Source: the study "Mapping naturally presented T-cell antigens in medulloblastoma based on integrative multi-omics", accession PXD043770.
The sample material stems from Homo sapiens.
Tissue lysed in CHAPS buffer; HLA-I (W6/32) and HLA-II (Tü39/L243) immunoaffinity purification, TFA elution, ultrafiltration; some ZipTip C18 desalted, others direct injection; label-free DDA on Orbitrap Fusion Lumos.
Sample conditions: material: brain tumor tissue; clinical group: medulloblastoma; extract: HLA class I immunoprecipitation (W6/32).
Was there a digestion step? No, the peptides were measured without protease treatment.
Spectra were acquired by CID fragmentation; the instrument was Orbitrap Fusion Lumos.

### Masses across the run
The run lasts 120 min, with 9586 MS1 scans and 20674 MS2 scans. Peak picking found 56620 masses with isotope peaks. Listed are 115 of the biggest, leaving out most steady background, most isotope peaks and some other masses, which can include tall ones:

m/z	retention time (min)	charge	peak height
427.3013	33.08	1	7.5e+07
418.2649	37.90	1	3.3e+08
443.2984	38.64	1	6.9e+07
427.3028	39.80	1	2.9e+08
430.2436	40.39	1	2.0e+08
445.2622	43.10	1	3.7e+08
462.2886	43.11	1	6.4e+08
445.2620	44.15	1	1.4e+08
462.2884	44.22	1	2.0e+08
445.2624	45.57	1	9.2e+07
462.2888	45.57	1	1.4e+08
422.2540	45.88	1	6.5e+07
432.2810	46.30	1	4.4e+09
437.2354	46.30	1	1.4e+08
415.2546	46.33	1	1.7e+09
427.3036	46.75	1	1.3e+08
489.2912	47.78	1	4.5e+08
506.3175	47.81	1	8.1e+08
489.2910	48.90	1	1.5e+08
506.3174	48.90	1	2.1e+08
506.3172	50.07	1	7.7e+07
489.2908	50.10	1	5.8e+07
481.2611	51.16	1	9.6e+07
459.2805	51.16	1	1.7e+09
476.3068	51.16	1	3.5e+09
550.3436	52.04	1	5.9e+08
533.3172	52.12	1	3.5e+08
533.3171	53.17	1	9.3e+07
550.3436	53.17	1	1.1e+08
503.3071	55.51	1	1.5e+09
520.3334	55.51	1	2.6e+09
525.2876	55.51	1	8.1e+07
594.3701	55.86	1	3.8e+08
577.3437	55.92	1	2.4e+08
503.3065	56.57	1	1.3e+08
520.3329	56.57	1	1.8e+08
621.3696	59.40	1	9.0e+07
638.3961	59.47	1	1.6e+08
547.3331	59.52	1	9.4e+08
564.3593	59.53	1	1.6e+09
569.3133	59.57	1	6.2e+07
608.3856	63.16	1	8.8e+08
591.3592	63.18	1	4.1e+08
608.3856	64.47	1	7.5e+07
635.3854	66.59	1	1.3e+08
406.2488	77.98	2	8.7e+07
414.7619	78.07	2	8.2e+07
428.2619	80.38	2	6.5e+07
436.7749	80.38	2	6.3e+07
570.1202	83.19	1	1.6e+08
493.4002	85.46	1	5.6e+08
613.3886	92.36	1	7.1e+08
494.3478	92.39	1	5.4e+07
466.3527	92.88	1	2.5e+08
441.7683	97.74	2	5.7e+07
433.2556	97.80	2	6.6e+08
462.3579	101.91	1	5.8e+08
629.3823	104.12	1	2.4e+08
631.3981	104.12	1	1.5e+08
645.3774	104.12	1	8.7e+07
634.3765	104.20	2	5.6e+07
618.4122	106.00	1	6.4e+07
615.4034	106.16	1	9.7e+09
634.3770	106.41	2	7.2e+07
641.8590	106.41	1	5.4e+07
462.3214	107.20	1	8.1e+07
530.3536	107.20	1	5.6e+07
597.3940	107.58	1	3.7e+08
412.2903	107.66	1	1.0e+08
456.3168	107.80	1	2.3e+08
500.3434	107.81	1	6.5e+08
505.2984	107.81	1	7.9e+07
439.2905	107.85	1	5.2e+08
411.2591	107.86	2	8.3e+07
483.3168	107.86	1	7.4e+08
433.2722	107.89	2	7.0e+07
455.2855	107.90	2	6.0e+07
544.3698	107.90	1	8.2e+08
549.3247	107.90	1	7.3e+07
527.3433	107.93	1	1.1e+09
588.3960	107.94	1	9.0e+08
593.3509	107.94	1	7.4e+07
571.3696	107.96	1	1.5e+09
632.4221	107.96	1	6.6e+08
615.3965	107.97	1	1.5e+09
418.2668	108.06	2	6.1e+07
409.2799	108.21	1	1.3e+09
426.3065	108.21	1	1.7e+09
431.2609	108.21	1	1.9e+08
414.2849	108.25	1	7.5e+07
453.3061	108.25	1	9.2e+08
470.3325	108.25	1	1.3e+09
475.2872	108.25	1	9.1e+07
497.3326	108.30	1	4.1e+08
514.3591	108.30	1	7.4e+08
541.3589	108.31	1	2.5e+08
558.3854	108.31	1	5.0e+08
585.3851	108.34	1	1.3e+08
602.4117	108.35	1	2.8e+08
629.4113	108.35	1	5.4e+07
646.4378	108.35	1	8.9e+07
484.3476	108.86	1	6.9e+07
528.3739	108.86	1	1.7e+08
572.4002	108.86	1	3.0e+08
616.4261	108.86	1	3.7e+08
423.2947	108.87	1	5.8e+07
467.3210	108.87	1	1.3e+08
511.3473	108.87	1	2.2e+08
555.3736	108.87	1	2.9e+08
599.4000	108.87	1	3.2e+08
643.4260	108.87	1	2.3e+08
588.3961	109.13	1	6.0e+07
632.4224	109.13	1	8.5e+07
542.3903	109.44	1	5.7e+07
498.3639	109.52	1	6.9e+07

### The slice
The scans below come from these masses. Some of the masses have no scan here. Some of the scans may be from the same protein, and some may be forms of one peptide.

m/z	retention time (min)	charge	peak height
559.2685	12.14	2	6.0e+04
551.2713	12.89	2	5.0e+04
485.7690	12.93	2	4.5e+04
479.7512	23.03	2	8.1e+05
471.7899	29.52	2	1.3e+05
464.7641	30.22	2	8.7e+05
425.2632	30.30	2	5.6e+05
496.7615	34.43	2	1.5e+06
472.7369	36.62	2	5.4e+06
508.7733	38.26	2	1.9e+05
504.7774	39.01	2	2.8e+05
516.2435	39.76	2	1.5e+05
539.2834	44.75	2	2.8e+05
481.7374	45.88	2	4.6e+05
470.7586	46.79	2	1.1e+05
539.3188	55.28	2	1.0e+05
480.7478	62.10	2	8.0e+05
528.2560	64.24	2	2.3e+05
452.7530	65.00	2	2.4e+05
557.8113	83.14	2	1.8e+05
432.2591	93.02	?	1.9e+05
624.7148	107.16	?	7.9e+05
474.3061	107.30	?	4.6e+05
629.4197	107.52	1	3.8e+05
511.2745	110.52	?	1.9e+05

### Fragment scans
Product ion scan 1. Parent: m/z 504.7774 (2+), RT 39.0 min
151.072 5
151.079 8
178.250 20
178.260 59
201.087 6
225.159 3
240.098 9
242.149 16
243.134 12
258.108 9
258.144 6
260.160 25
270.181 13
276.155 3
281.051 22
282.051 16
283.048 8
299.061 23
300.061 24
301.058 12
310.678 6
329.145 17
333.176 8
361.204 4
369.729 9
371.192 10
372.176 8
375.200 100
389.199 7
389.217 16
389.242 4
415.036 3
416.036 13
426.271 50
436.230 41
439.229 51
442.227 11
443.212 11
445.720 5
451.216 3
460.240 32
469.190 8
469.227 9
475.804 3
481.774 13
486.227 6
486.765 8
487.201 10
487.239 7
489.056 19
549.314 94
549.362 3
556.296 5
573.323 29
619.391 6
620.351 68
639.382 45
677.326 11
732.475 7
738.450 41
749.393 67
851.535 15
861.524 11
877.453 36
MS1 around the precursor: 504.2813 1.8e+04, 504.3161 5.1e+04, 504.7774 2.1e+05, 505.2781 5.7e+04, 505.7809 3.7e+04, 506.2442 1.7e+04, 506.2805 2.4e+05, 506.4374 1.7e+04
Ion assignments:
201.09 → internal AE
240.10 → internal EQ-H2O
242.15 → y2-H2O
243.13 → y2-NH3
258.11 → internal EQ
260.16 → y2
310.68 → b6(2+)
329.15 → internal AEQ
371.19 → y3-H2O
372.18 → y3-NH3
375.20 → b7(2+)
389.20 → y3
436.23 → b4
439.23 → b8(2+)
442.23 → y4-H2O
443.21 → y4-NH3
460.24 → y4
549.31 → b5
556.30 → y5-NH3
573.32 → y5
620.35 → b6
749.39 → b7
877.45 → b8
Match: HQAVIAEQL
Conf.: 99%
Source protein: Conserved oligomeric Golgi complex subunit 5 (COG5, Q9UP83)
Likely interfering peptide: GVIVHIIEK, 2+, precursor 504.32. Ions: b3 270.18, y2 276.16, y3 389.24, b6 619.39, y5 639.38, b7 732.48, y6 738.45, y7 851.54, b8 861.52

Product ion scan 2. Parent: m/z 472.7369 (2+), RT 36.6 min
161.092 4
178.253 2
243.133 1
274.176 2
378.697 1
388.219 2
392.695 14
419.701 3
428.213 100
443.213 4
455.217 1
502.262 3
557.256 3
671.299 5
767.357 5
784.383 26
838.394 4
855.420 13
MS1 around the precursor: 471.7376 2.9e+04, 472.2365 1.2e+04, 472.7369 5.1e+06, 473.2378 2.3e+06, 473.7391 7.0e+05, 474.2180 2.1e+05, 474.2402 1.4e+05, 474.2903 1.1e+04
Ion assignments:
161.09 → y2
243.13 → b2
274.18 → y3
388.22 → y4
443.21 → b4
502.26 → y5
557.26 → b5
671.30 → b6
767.36 → b7-NH3
784.38 → b7
838.39 → b8-NH3
855.42 → b8
Match: LEAENNLAA
Conf.: 99%
Source protein: Glial fibrillary acidic protein (GFAP, P14136)

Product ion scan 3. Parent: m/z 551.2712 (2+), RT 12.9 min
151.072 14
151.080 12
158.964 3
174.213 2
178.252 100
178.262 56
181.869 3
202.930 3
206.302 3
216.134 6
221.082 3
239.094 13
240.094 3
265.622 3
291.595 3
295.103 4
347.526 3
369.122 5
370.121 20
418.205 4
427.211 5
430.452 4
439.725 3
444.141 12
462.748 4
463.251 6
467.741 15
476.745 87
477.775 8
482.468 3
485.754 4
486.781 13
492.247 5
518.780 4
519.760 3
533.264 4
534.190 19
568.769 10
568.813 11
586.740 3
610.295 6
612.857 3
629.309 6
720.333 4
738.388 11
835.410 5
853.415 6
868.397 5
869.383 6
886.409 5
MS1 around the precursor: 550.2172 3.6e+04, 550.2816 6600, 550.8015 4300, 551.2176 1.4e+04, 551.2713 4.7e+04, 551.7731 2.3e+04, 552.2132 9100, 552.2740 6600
Ion assignments:
216.13 → b2
418.21 → b7-H2O(2+)
427.21 → b7(2+)
467.74 → b8-H2O(2+)
476.75 → b8(2+)
492.25 → y4
610.30 → b5
629.31 → y5
738.39 → b6
835.41 → b7-H2O
853.42 → b7
868.40 → y7-H2O
869.38 → y7-NH3
886.41 → y7
Match: SKQEHKDVM
Conf.: 99%
Source protein: Glial fibrillary acidic protein (GFAP, P14136)

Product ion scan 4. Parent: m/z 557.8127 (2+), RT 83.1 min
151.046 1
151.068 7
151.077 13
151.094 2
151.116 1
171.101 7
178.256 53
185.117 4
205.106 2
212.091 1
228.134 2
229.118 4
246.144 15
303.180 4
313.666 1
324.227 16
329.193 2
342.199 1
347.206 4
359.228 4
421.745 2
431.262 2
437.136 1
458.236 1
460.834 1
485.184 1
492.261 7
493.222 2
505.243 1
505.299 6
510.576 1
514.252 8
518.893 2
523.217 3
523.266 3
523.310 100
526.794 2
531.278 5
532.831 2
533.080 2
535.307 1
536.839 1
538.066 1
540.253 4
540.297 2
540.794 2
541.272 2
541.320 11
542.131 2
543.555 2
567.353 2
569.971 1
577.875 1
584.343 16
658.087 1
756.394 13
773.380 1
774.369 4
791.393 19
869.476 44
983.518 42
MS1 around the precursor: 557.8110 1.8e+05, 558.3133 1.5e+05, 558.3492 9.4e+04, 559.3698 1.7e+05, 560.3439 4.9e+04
Ion assignments:
228.13 → y2-H2O
229.12 → y2-NH3
246.14 → y2
324.23 → b3
342.20 → y3-NH3
359.23 → y3
514.25 → y5-NH3
531.28 → y5
584.34 → b5
756.39 → b7
773.38 → y7-H2O
774.37 → y7-NH3
791.39 → y7
869.48 → b8
983.52 → b9
Match: LPLPYGDINL
Conf.: 98%
Source protein: Unconventional myosin-X (MYO10, Q9HD67)

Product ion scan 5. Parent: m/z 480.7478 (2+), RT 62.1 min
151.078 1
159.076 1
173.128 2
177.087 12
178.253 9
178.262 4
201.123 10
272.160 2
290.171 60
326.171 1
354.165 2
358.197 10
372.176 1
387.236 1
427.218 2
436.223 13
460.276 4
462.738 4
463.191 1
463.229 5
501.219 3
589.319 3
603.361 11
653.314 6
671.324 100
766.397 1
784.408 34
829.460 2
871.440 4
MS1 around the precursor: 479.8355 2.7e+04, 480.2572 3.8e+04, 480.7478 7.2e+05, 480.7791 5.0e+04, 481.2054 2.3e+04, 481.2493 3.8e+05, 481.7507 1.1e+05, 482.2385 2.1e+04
Ion assignments:
159.08 → y2-H2O
173.13 → internal IS-CO
177.09 → y2
201.12 → internal IS
272.16 → y3-H2O
290.17 → y3
354.17 → b3-H2O
372.18 → b3
460.28 → y5
501.22 → b4
589.32 → y6
653.31 → b6-H2O
671.32 → b6
766.40 → b7-H2O
784.41 → b7
871.44 → b8
Match: EEIEGLISA
Conf.: 99%
Source protein: Alpha-actinin-4 (ACTN4, O43707)

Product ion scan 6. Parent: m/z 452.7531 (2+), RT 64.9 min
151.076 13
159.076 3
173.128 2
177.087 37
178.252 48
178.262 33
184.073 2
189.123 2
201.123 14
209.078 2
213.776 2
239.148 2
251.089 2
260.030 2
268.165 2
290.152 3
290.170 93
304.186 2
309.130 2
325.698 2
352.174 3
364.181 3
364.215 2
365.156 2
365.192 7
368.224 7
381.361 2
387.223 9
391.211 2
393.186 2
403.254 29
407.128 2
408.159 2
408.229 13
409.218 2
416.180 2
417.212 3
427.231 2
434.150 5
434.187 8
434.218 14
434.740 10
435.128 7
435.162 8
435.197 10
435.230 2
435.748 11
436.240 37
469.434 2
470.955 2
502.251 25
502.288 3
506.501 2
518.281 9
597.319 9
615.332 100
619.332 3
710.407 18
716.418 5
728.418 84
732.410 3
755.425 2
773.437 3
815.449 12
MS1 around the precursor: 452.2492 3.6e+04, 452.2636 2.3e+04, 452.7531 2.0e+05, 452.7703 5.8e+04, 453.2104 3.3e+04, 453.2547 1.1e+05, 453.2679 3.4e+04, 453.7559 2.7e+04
Ion assignments:
159.08 → y2-H2O
173.13 → internal IS-CO
177.09 → y2
201.12 → internal IS
268.17 → b3-H2O
290.17 → y3
387.22 → b4
403.25 → y4
502.25 → b5
518.28 → y5
597.32 → b6-H2O
615.33 → b6
619.33 → y6
710.41 → b7-H2O
728.42 → b7
732.41 → y7
815.45 → b8
Match: ATITDIISA
Conf.: 99%
Source protein: Signal transducer and activator of transcription 5A (STAT5A, P42229) (or a close relative)

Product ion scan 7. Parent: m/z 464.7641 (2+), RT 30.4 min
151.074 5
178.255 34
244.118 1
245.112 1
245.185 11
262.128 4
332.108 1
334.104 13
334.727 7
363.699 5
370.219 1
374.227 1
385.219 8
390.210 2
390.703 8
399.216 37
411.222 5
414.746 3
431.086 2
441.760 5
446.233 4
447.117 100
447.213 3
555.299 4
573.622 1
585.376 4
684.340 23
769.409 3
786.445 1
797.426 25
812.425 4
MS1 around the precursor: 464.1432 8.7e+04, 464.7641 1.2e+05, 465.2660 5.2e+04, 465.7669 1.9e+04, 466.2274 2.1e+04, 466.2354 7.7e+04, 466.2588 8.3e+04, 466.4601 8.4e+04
Ion assignments:
245.19 → y2
370.22 → b4
374.23 → y3
390.21 → b8-H2O(2+)
390.70 → b8-NH3(2+)
399.22 → b8(2+)
555.30 → b6
684.34 → b7
786.45 → y7
797.43 → b8
Match: AAARNAELL
Conf.: 99%
Source protein: Glial fibrillary acidic protein (GFAP, P14136)

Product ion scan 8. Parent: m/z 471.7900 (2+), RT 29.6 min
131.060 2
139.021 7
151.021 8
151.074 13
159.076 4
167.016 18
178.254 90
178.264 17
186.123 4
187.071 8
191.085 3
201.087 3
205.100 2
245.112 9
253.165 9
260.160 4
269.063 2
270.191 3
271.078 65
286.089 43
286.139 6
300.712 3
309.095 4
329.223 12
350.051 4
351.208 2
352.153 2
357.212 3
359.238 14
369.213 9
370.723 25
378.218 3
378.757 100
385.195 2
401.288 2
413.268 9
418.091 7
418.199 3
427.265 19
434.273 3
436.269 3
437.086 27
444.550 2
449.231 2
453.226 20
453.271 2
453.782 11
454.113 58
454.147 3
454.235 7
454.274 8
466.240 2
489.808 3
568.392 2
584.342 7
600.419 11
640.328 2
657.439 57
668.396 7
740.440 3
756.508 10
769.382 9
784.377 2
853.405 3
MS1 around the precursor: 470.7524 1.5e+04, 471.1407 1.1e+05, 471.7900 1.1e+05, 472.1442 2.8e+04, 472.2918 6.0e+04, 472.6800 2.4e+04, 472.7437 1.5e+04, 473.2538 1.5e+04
Ion assignments:
159.08 → a2
187.07 → b2
286.14 → b3
300.71 → y5(2+)
329.22 → y6(2+)
359.24 → y3
370.72 → b7(2+)
378.76 → y7(2+)
427.27 → b8(2+)
434.27 → y8-H2O(2+)
584.34 → b6
600.42 → y5
657.44 → y6
740.44 → b7
756.51 → y7
Match: GEVGKLRIA
Conf.: 99%
Source protein: General transcription factor IIF subunit 2 (GTF2F2, P13984)

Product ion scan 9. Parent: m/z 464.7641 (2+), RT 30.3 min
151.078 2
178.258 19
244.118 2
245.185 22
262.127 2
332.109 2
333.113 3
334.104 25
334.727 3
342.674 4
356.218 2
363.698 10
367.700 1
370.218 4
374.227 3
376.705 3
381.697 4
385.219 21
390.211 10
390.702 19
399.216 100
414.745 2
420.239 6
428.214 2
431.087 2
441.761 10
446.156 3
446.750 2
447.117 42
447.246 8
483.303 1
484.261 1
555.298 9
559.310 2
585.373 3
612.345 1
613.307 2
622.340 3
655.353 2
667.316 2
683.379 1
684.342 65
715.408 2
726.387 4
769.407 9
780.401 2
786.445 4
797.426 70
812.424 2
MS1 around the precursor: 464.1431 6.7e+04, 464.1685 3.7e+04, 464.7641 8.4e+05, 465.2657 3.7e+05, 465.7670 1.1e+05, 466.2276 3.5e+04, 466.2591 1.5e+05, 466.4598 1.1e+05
Same precursor as scan 7 and at about the same time. Recurring here: that scan's b4, b6, b7, b8, b8(2+), y2, y3 and y7.
Ion assignments:
245.19 → y2
342.67 → b7(2+)
356.22 → y3-H2O
370.22 → b4
374.23 → y3
390.21 → b8-H2O(2+)
390.70 → b8-NH3(2+)
399.22 → b8(2+)
420.24 → y8-H2O(2+)
428.21 → internal NAEL
484.26 → b5
555.30 → b6
559.31 → y5
667.32 → b7-NH3
684.34 → b7
715.41 → y6
780.40 → b8-NH3
786.45 → y7
797.43 → b8
Match: AAARNAELL
Conf.: 99%
Source protein: Glial fibrillary acidic protein (GFAP, P14136)

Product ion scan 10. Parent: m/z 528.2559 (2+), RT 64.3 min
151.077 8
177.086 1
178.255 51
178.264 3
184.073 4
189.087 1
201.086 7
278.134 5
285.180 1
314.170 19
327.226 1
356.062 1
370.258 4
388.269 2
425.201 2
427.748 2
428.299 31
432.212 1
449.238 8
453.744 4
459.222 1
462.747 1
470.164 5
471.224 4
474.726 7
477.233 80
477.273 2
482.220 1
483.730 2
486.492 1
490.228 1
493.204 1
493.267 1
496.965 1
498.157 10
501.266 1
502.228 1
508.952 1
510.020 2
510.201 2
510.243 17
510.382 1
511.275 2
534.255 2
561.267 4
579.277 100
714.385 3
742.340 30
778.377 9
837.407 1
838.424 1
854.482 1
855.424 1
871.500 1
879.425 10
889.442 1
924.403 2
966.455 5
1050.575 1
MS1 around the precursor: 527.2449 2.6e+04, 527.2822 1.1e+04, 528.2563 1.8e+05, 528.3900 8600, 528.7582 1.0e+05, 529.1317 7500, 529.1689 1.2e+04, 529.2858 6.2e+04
Ion assignments:
177.09 → y2
189.09 → internal TS
201.09 → b2
278.13 → y3
314.17 → b3
425.20 → y4
449.24 → a4
459.22 → b4-H2O
477.23 → b4
534.26 → b5
561.27 → y6-H2O
579.28 → y6
742.34 → y7
778.38 → b7
837.41 → y8-H2O
855.42 → y8
879.43 → b8
966.46 → b9
Match: AELYGPFTSA
Conf.: 99%
Source protein: CD2 antigen cytoplasmic tail-binding protein 2 (CD2BP2, O95400)

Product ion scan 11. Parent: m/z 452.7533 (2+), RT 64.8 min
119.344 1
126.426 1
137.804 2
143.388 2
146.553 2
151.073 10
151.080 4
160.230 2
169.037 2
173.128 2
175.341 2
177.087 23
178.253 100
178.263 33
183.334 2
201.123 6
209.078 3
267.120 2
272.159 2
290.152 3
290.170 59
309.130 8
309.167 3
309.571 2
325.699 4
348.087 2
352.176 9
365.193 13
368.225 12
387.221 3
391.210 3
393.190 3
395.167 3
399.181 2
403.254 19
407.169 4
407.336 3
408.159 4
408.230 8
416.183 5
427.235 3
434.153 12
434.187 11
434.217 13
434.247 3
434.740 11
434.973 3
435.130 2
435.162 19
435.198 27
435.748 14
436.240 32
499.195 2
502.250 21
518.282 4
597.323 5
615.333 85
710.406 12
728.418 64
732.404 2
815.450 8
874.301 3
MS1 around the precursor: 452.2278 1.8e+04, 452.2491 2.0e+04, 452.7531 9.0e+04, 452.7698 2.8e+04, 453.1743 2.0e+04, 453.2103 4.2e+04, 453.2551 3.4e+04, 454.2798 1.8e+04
The same precursor as scan 6 and at about the same time. Recurring here: that scan's b5, b6, b7, b8, y2, y3, y4 and y5.
Ion assignments:
173.13 → internal IS-CO
177.09 → y2
201.12 → internal IS
272.16 → y3-H2O
290.17 → y3
387.22 → b4
403.25 → y4
502.25 → b5
518.28 → y5
597.32 → b6-H2O
615.33 → b6
710.41 → b7-H2O
728.42 → b7
815.45 → b8
Match: ATITDIISA
Conf.: 99%
Source protein: Signal transducer and activator of transcription 5A (STAT5A, P42229) (or a close relative)

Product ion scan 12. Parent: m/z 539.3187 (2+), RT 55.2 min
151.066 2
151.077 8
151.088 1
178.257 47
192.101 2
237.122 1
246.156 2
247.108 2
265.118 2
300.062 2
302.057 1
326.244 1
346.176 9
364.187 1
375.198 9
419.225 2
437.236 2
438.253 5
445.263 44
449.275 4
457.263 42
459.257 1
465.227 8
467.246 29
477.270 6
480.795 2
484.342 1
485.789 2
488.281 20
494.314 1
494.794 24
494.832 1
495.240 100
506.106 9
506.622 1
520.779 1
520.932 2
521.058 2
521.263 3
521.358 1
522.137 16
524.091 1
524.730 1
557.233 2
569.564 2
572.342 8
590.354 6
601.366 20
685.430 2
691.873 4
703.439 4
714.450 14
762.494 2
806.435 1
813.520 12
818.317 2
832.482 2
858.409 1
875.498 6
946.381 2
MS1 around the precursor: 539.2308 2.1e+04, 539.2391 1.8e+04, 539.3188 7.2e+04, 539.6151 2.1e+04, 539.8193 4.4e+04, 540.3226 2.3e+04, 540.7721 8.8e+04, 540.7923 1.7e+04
Ion assignments:
237.12 → a2
246.16 → y2
247.11 → b2-H2O
265.12 → b2
326.24 → internal VIL
346.18 → b3-H2O
364.19 → b3
375.20 → y3
449.28 → y8-NH3(2+)
459.26 → b4-H2O
477.27 → b4
485.79 → b8-H2O(2+)
488.28 → y4
494.79 → b8(2+)
572.34 → b5-H2O
590.35 → b5
601.37 → y5
685.43 → b6-H2O
703.44 → b6
714.45 → y6
813.52 → y7
832.48 → b7
Match: YTVILIERA
Conf.: 99%
Source protein: Ribosome maturation protein SBDS (SBDS, Q9Y3A5)

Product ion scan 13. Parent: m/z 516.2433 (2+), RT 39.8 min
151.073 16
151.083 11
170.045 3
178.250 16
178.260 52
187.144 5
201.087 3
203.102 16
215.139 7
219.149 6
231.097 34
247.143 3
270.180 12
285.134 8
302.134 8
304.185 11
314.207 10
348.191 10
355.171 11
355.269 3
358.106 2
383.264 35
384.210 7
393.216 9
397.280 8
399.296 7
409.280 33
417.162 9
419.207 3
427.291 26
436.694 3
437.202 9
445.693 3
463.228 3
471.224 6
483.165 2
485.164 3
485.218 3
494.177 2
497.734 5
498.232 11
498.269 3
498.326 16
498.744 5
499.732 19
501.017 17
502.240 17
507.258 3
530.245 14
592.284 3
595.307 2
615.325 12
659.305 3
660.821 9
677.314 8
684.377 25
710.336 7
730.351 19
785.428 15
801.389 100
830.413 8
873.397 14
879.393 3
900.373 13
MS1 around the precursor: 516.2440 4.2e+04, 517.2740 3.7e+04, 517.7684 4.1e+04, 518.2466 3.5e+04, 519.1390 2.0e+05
Ion assignments:
201.09 → y2-NH3
203.10 → a2
231.10 → b2
302.13 → b3
355.17 → y3
417.16 → b4
485.22 → y4-NH3
502.24 → y4
530.25 → b5
615.33 → y5
659.31 → b6-H2O
677.31 → b6
730.35 → y6
801.39 → y7
Match: TEADIFHQA
Conf.: 99%
Source protein: Dedicator of cytokinesis protein 11 (DOCK11, Q5JSL3)
Likely interfering peptide: SAYDGKDYI, 2+, precursor 516.24. Ions: y5 595.31, y6 710.34, y7 873.40, b8 900.37

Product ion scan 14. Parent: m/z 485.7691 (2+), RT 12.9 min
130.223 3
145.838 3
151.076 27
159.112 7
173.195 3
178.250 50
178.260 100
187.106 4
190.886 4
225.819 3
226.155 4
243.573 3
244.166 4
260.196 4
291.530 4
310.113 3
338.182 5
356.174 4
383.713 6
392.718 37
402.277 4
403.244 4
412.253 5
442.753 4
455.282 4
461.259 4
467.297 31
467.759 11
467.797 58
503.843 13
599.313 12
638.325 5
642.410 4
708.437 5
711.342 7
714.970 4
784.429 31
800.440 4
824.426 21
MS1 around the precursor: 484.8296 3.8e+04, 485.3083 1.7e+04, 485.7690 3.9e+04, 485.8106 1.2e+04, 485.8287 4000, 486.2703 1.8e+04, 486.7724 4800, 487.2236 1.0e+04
Ion assignments:
159.11 → a2
187.11 → b2
260.20 → y2
338.18 → internal SHL
356.17 → b7(2+)
383.71 → y7-H2O(2+)
392.72 → y7(2+)
599.31 → y5
711.34 → b7
784.43 → y7
824.43 → b8
Match: SVGKDSHLK
Conf.: 95%
Source protein: Coiled-coil domain-containing protein 152 (CCDC152, Q4G0S7)

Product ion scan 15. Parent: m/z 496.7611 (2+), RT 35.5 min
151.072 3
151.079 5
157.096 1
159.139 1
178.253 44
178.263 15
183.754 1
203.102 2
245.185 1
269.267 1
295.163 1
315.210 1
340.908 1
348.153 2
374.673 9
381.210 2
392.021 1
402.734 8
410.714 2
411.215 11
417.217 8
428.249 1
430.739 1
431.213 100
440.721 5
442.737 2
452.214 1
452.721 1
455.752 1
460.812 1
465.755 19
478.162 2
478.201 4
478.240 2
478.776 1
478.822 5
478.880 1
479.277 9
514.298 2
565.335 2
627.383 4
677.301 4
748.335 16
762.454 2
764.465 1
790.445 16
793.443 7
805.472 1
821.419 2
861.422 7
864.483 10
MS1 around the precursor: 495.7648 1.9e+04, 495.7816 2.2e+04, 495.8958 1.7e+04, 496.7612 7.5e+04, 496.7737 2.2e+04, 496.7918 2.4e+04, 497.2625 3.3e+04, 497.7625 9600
Ion assignments:
245.19 → y2
417.22 → b4
748.34 → b7
790.45 → y7
861.42 → b8
Match: CVTLPM(ox)SLL
Conf.: 60%
Other possibilities: HPDQAQAIL (prob. 15%)
The fragments do not clearly separate these candidates.
Source protein: Ethanolaminephosphotransferase 1 (SELENOI, Q9C0D9), if the peptide is right

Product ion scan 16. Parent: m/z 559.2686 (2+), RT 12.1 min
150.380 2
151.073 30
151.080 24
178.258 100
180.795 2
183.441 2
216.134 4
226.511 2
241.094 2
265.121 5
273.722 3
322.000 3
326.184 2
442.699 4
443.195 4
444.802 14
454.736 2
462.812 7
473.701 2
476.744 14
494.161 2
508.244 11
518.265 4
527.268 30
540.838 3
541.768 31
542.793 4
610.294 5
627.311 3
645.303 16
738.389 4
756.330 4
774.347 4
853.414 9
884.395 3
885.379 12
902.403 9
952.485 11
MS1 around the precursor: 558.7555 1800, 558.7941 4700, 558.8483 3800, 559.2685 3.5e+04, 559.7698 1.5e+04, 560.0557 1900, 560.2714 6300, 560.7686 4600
Relative to scan 3, the neutral mass is about 15.99 Da heavier. Recurring here: that scan's b2, b5, b6, b7 and b8(2+). Shifted by that mass: scan 3's y4 to 508.24, y5 to 645.30, y7 to 902.40.
Ion assignments:
216.13 → b2
265.12 → y2
326.18 → b3-H2O
442.70 → y7-H2O(2+)
443.20 → y7-NH3(2+)
476.74 → b8(2+)
508.24 → y4
527.27 → precursor-CH4SO(2+)
610.29 → b5
645.30 → y5
738.39 → b6
756.33 → y6-H2O
774.35 → y6
853.41 → b7
884.40 → y7-H2O
885.38 → y7-NH3
902.40 → y7
952.49 → b8
Match: SKQEHKDVM(ox)
Conf.: 99%
Source protein: Glial fibrillary acidic protein (GFAP, P14136)

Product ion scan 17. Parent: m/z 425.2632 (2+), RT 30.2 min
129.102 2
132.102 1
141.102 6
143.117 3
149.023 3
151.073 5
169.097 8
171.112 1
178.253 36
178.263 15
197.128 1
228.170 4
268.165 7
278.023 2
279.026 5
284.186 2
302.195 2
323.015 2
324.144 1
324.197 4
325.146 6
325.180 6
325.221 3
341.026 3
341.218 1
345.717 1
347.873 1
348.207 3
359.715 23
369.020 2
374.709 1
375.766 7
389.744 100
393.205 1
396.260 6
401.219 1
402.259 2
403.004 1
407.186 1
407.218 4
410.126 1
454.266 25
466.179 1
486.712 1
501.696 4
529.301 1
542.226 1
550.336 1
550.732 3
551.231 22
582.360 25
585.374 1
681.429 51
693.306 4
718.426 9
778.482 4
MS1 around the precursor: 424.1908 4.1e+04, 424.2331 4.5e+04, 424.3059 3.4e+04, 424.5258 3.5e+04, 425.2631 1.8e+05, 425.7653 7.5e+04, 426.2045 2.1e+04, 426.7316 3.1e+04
Ion assignments:
132.10 → y1
141.10 → a2
169.10 → b2
197.13 → internal PV
228.17 → internal VK
268.17 → b3
324.20 → b7(2+)
325.22 → internal PVK
341.22 → y7(2+)
359.72 → b8(2+)
389.74 → y8(2+)
396.26 → b4
454.27 → y5
550.34 → b6
582.36 → y6
681.43 → y7
718.43 → b8
778.48 → y8
Match: APVKPGPAL
Conf.: 99%
Source protein: Dickkopf-related protein 3 (DKK3, Q9UBP4)

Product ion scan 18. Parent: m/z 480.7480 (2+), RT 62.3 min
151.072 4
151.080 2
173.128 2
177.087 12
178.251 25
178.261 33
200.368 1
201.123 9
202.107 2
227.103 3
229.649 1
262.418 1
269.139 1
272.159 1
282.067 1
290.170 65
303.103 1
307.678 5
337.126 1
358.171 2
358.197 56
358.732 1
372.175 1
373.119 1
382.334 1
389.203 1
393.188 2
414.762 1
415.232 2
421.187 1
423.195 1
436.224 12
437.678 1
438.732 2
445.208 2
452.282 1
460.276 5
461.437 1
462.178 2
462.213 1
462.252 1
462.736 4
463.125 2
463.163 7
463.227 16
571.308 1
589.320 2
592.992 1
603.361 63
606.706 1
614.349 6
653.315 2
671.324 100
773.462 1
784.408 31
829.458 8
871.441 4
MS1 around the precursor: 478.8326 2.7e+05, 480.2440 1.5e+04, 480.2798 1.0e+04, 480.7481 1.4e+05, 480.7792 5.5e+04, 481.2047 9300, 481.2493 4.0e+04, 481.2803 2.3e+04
Same precursor as scan 5 and at about the same time. Shared peaks include that scan's b3, b6, b7, b8, y2, y3, y5 and y6.
Ion assignments:
173.13 → internal IS-CO
177.09 → y2
201.12 → internal IS
272.16 → y3-H2O
290.17 → y3
372.18 → b3
460.28 → y5
571.31 → y6-H2O
589.32 → y6
653.32 → b6-H2O
671.32 → b6
784.41 → b7
871.44 → b8
Match: EEIEGLISA
Conf.: 98%
Source protein: Alpha-actinin-4 (ACTN4, O43707)

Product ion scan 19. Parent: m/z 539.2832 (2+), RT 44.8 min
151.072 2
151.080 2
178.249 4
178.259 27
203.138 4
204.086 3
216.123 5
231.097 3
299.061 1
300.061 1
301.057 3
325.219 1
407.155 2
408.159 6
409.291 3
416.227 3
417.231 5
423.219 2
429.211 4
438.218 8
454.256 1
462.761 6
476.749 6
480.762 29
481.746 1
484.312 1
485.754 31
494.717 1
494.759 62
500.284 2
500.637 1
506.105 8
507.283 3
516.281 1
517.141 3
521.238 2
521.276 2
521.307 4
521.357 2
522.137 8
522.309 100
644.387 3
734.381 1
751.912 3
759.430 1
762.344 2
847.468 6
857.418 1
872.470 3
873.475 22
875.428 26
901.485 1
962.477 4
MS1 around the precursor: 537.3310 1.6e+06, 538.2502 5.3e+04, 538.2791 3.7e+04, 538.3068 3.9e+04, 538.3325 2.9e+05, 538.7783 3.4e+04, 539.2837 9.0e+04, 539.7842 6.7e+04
Ion assignments:
203.14 → y2
231.10 → b2
429.21 → b7-H2O(2+)
438.22 → b7(2+)
485.75 → b8-H2O(2+)
494.76 → b8(2+)
500.28 → b4
507.28 → precursor-CH4SO(2+)
734.38 → y6
762.34 → b6
847.47 → y7
857.42 → b7-H2O
875.43 → b7
Match: TEIRDM(ox)LLA
Conf.: 99%
Source protein: Putative ribosomal protein uL10-like (RPLP0P6, Q8NHW5) (or a close relative)

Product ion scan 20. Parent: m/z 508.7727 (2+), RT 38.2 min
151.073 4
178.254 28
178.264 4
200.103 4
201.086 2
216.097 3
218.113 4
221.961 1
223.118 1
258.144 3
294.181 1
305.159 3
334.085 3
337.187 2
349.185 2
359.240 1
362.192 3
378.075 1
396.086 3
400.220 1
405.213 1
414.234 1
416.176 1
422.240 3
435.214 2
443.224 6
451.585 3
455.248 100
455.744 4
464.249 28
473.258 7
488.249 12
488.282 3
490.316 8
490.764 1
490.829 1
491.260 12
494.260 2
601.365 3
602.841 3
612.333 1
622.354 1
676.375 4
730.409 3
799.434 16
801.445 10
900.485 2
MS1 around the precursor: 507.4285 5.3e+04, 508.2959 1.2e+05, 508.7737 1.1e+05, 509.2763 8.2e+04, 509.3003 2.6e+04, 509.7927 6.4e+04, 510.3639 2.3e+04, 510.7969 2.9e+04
Ion assignments:
216.10 → b2
359.24 → y3
416.18 → b4
443.22 → b8(2+)
488.28 → y4
601.37 → y5
730.41 → y6
801.45 → y7
Match: SQAEIEARL
Conf.: 90%
Source protein: Abscission/NoCut checkpoint regulator (ZFYVE19, Q96K21)
Likely interfering peptide: KEFTPPVQA, 2+, precursor 508.77. Ions: y2 218.11, b2 258.14, b3 405.21, y4 414.23, y6 612.33, b7 799.43

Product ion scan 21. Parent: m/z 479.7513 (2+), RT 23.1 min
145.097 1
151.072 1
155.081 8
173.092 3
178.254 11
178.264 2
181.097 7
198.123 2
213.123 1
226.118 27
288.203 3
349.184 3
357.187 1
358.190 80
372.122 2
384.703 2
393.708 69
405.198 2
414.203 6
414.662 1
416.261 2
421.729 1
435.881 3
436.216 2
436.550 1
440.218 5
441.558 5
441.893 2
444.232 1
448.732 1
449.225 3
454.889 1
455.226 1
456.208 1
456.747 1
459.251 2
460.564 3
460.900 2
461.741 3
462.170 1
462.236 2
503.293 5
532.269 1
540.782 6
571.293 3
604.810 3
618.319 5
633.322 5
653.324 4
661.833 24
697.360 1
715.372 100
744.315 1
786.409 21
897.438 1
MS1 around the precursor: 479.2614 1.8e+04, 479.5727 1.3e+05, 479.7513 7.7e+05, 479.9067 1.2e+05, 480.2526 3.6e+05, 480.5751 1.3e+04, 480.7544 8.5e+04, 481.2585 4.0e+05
Ion assignments:
145.10 → a2
155.08 → b2-H2O
173.09 → b2
226.12 → b3-H2O
288.20 → y2
349.18 → y6-H2O(2+)
358.19 → y6(2+)
384.70 → y7-H2O(2+)
393.71 → y7(2+)
405.20 → b8-H2O(2+)
414.20 → b8(2+)
416.26 → y3
444.23 → y8(2+)
456.21 → b5
503.29 → y4
618.32 → y5
697.36 → y6-H2O
715.37 → y6
786.41 → y7
Match: ATAPDSQRL
Conf.: 99%
Source protein: Structural maintenance of chromosomes protein 3 (SMC3, Q9UQE7)

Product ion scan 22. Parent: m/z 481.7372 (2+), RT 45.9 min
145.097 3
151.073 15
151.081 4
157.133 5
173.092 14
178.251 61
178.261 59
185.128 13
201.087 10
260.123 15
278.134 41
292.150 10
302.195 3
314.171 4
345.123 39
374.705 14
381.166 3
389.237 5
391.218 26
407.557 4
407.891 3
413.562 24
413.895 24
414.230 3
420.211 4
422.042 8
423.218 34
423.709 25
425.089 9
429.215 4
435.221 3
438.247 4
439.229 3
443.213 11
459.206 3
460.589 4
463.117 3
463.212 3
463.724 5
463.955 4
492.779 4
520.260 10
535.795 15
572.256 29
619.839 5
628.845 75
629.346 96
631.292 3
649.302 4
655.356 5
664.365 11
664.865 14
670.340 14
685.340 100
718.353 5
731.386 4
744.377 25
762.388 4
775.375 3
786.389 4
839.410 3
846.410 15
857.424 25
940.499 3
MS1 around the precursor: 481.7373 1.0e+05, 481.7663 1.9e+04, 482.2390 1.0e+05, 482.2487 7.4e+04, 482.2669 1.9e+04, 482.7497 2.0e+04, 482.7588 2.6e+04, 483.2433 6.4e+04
Ion assignments:
173.09 → a2
201.09 → b2
260.12 → y3-H2O
278.13 → y3
314.17 → b3
391.22 → y4
443.21 → b4
520.26 → y5
572.26 → b5
631.29 → y6-H2O
649.30 → y6
685.34 → b6
744.38 → y7-H2O
762.39 → y7
786.39 → b7
839.41 → b8-H2O
857.42 → b8
Match: AEIEELTAS
Conf.: 99%
Source protein: PRELI domain containing protein 3B (PRELID3B, Q9Y3B1)

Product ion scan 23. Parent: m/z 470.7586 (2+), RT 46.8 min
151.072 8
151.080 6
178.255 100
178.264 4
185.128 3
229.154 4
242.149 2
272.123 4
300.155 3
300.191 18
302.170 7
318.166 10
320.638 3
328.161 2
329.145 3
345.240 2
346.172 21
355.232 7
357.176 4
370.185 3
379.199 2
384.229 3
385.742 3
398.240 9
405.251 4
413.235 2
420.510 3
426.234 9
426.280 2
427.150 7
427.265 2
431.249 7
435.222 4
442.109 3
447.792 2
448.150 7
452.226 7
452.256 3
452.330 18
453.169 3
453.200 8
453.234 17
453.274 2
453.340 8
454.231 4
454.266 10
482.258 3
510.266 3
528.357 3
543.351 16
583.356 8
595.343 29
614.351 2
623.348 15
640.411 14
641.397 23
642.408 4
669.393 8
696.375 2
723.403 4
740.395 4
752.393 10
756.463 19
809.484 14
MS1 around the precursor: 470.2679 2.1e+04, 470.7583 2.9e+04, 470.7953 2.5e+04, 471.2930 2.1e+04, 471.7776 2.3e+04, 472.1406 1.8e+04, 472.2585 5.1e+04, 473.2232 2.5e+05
Ion assignments:
272.12 → b3
328.16 → y3-H2O
329.15 → y3-NH3
346.17 → y3
454.27 → a5
482.26 → b5
595.34 → b6
669.39 → y6
723.40 → b7
Match: AEAPLLQQA
Conf.: 90%
Source protein: Heat shock 70 kDa protein 12A (HSPA12A, O43301)

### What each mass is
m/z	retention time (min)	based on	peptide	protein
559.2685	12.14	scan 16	SKQEHKDVM(ox)	GFAP
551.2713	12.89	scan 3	SKQEHKDVM	GFAP
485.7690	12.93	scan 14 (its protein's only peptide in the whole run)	SVGKDSHLK	CCDC152 (rests on one peptide)
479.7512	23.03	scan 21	ATAPDSQRL	SMC3
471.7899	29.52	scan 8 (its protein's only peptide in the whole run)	GEVGKLRIA	GTF2F2 (rests on one peptide)
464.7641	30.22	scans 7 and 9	AAARNAELL	GFAP
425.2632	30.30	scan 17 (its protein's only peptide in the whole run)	APVKPGPAL	DKK3 (rests on one peptide)
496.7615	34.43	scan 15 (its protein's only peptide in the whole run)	CVTLPM(ox)SLL (uncertain)	SELENOI, if the peptide is right (rests on one peptide)
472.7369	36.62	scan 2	LEAENNLAA	GFAP
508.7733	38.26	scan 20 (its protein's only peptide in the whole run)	SQAEIEARL	ZFYVE19 (rests on one peptide)
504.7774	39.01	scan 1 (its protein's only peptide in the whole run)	HQAVIAEQL	COG5 (rests on one peptide)
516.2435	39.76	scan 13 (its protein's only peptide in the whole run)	TEADIFHQA	DOCK11 (rests on one peptide)
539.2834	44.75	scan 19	TEIRDM(ox)LLA	RPLP0P6 (or a close relative)
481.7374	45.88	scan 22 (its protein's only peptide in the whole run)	AEIEELTAS	PRELID3B (rests on one peptide)
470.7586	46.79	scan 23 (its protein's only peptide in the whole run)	AEAPLLQQA	HSPA12A (rests on one peptide)
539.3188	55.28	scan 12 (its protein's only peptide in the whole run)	YTVILIERA	SBDS (rests on one peptide)
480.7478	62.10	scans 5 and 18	EEIEGLISA	ACTN4
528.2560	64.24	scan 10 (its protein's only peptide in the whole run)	AELYGPFTSA	CD2BP2 (rests on one peptide)
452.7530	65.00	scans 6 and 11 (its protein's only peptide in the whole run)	ATITDIISA	STAT5A (or a close relative) (rests on one peptide)
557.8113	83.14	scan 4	LPLPYGDINL	MYO10
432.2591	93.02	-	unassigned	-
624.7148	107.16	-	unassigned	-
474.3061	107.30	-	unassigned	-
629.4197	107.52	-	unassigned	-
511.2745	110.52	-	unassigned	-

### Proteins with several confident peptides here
- Scans 2, 3, 7, 9 and 16: 3 peptides of Glial fibrillary acidic protein (GFAP, P14136). These scans cover residues 163-171, 267-275 and 424-432 of its 432 residues.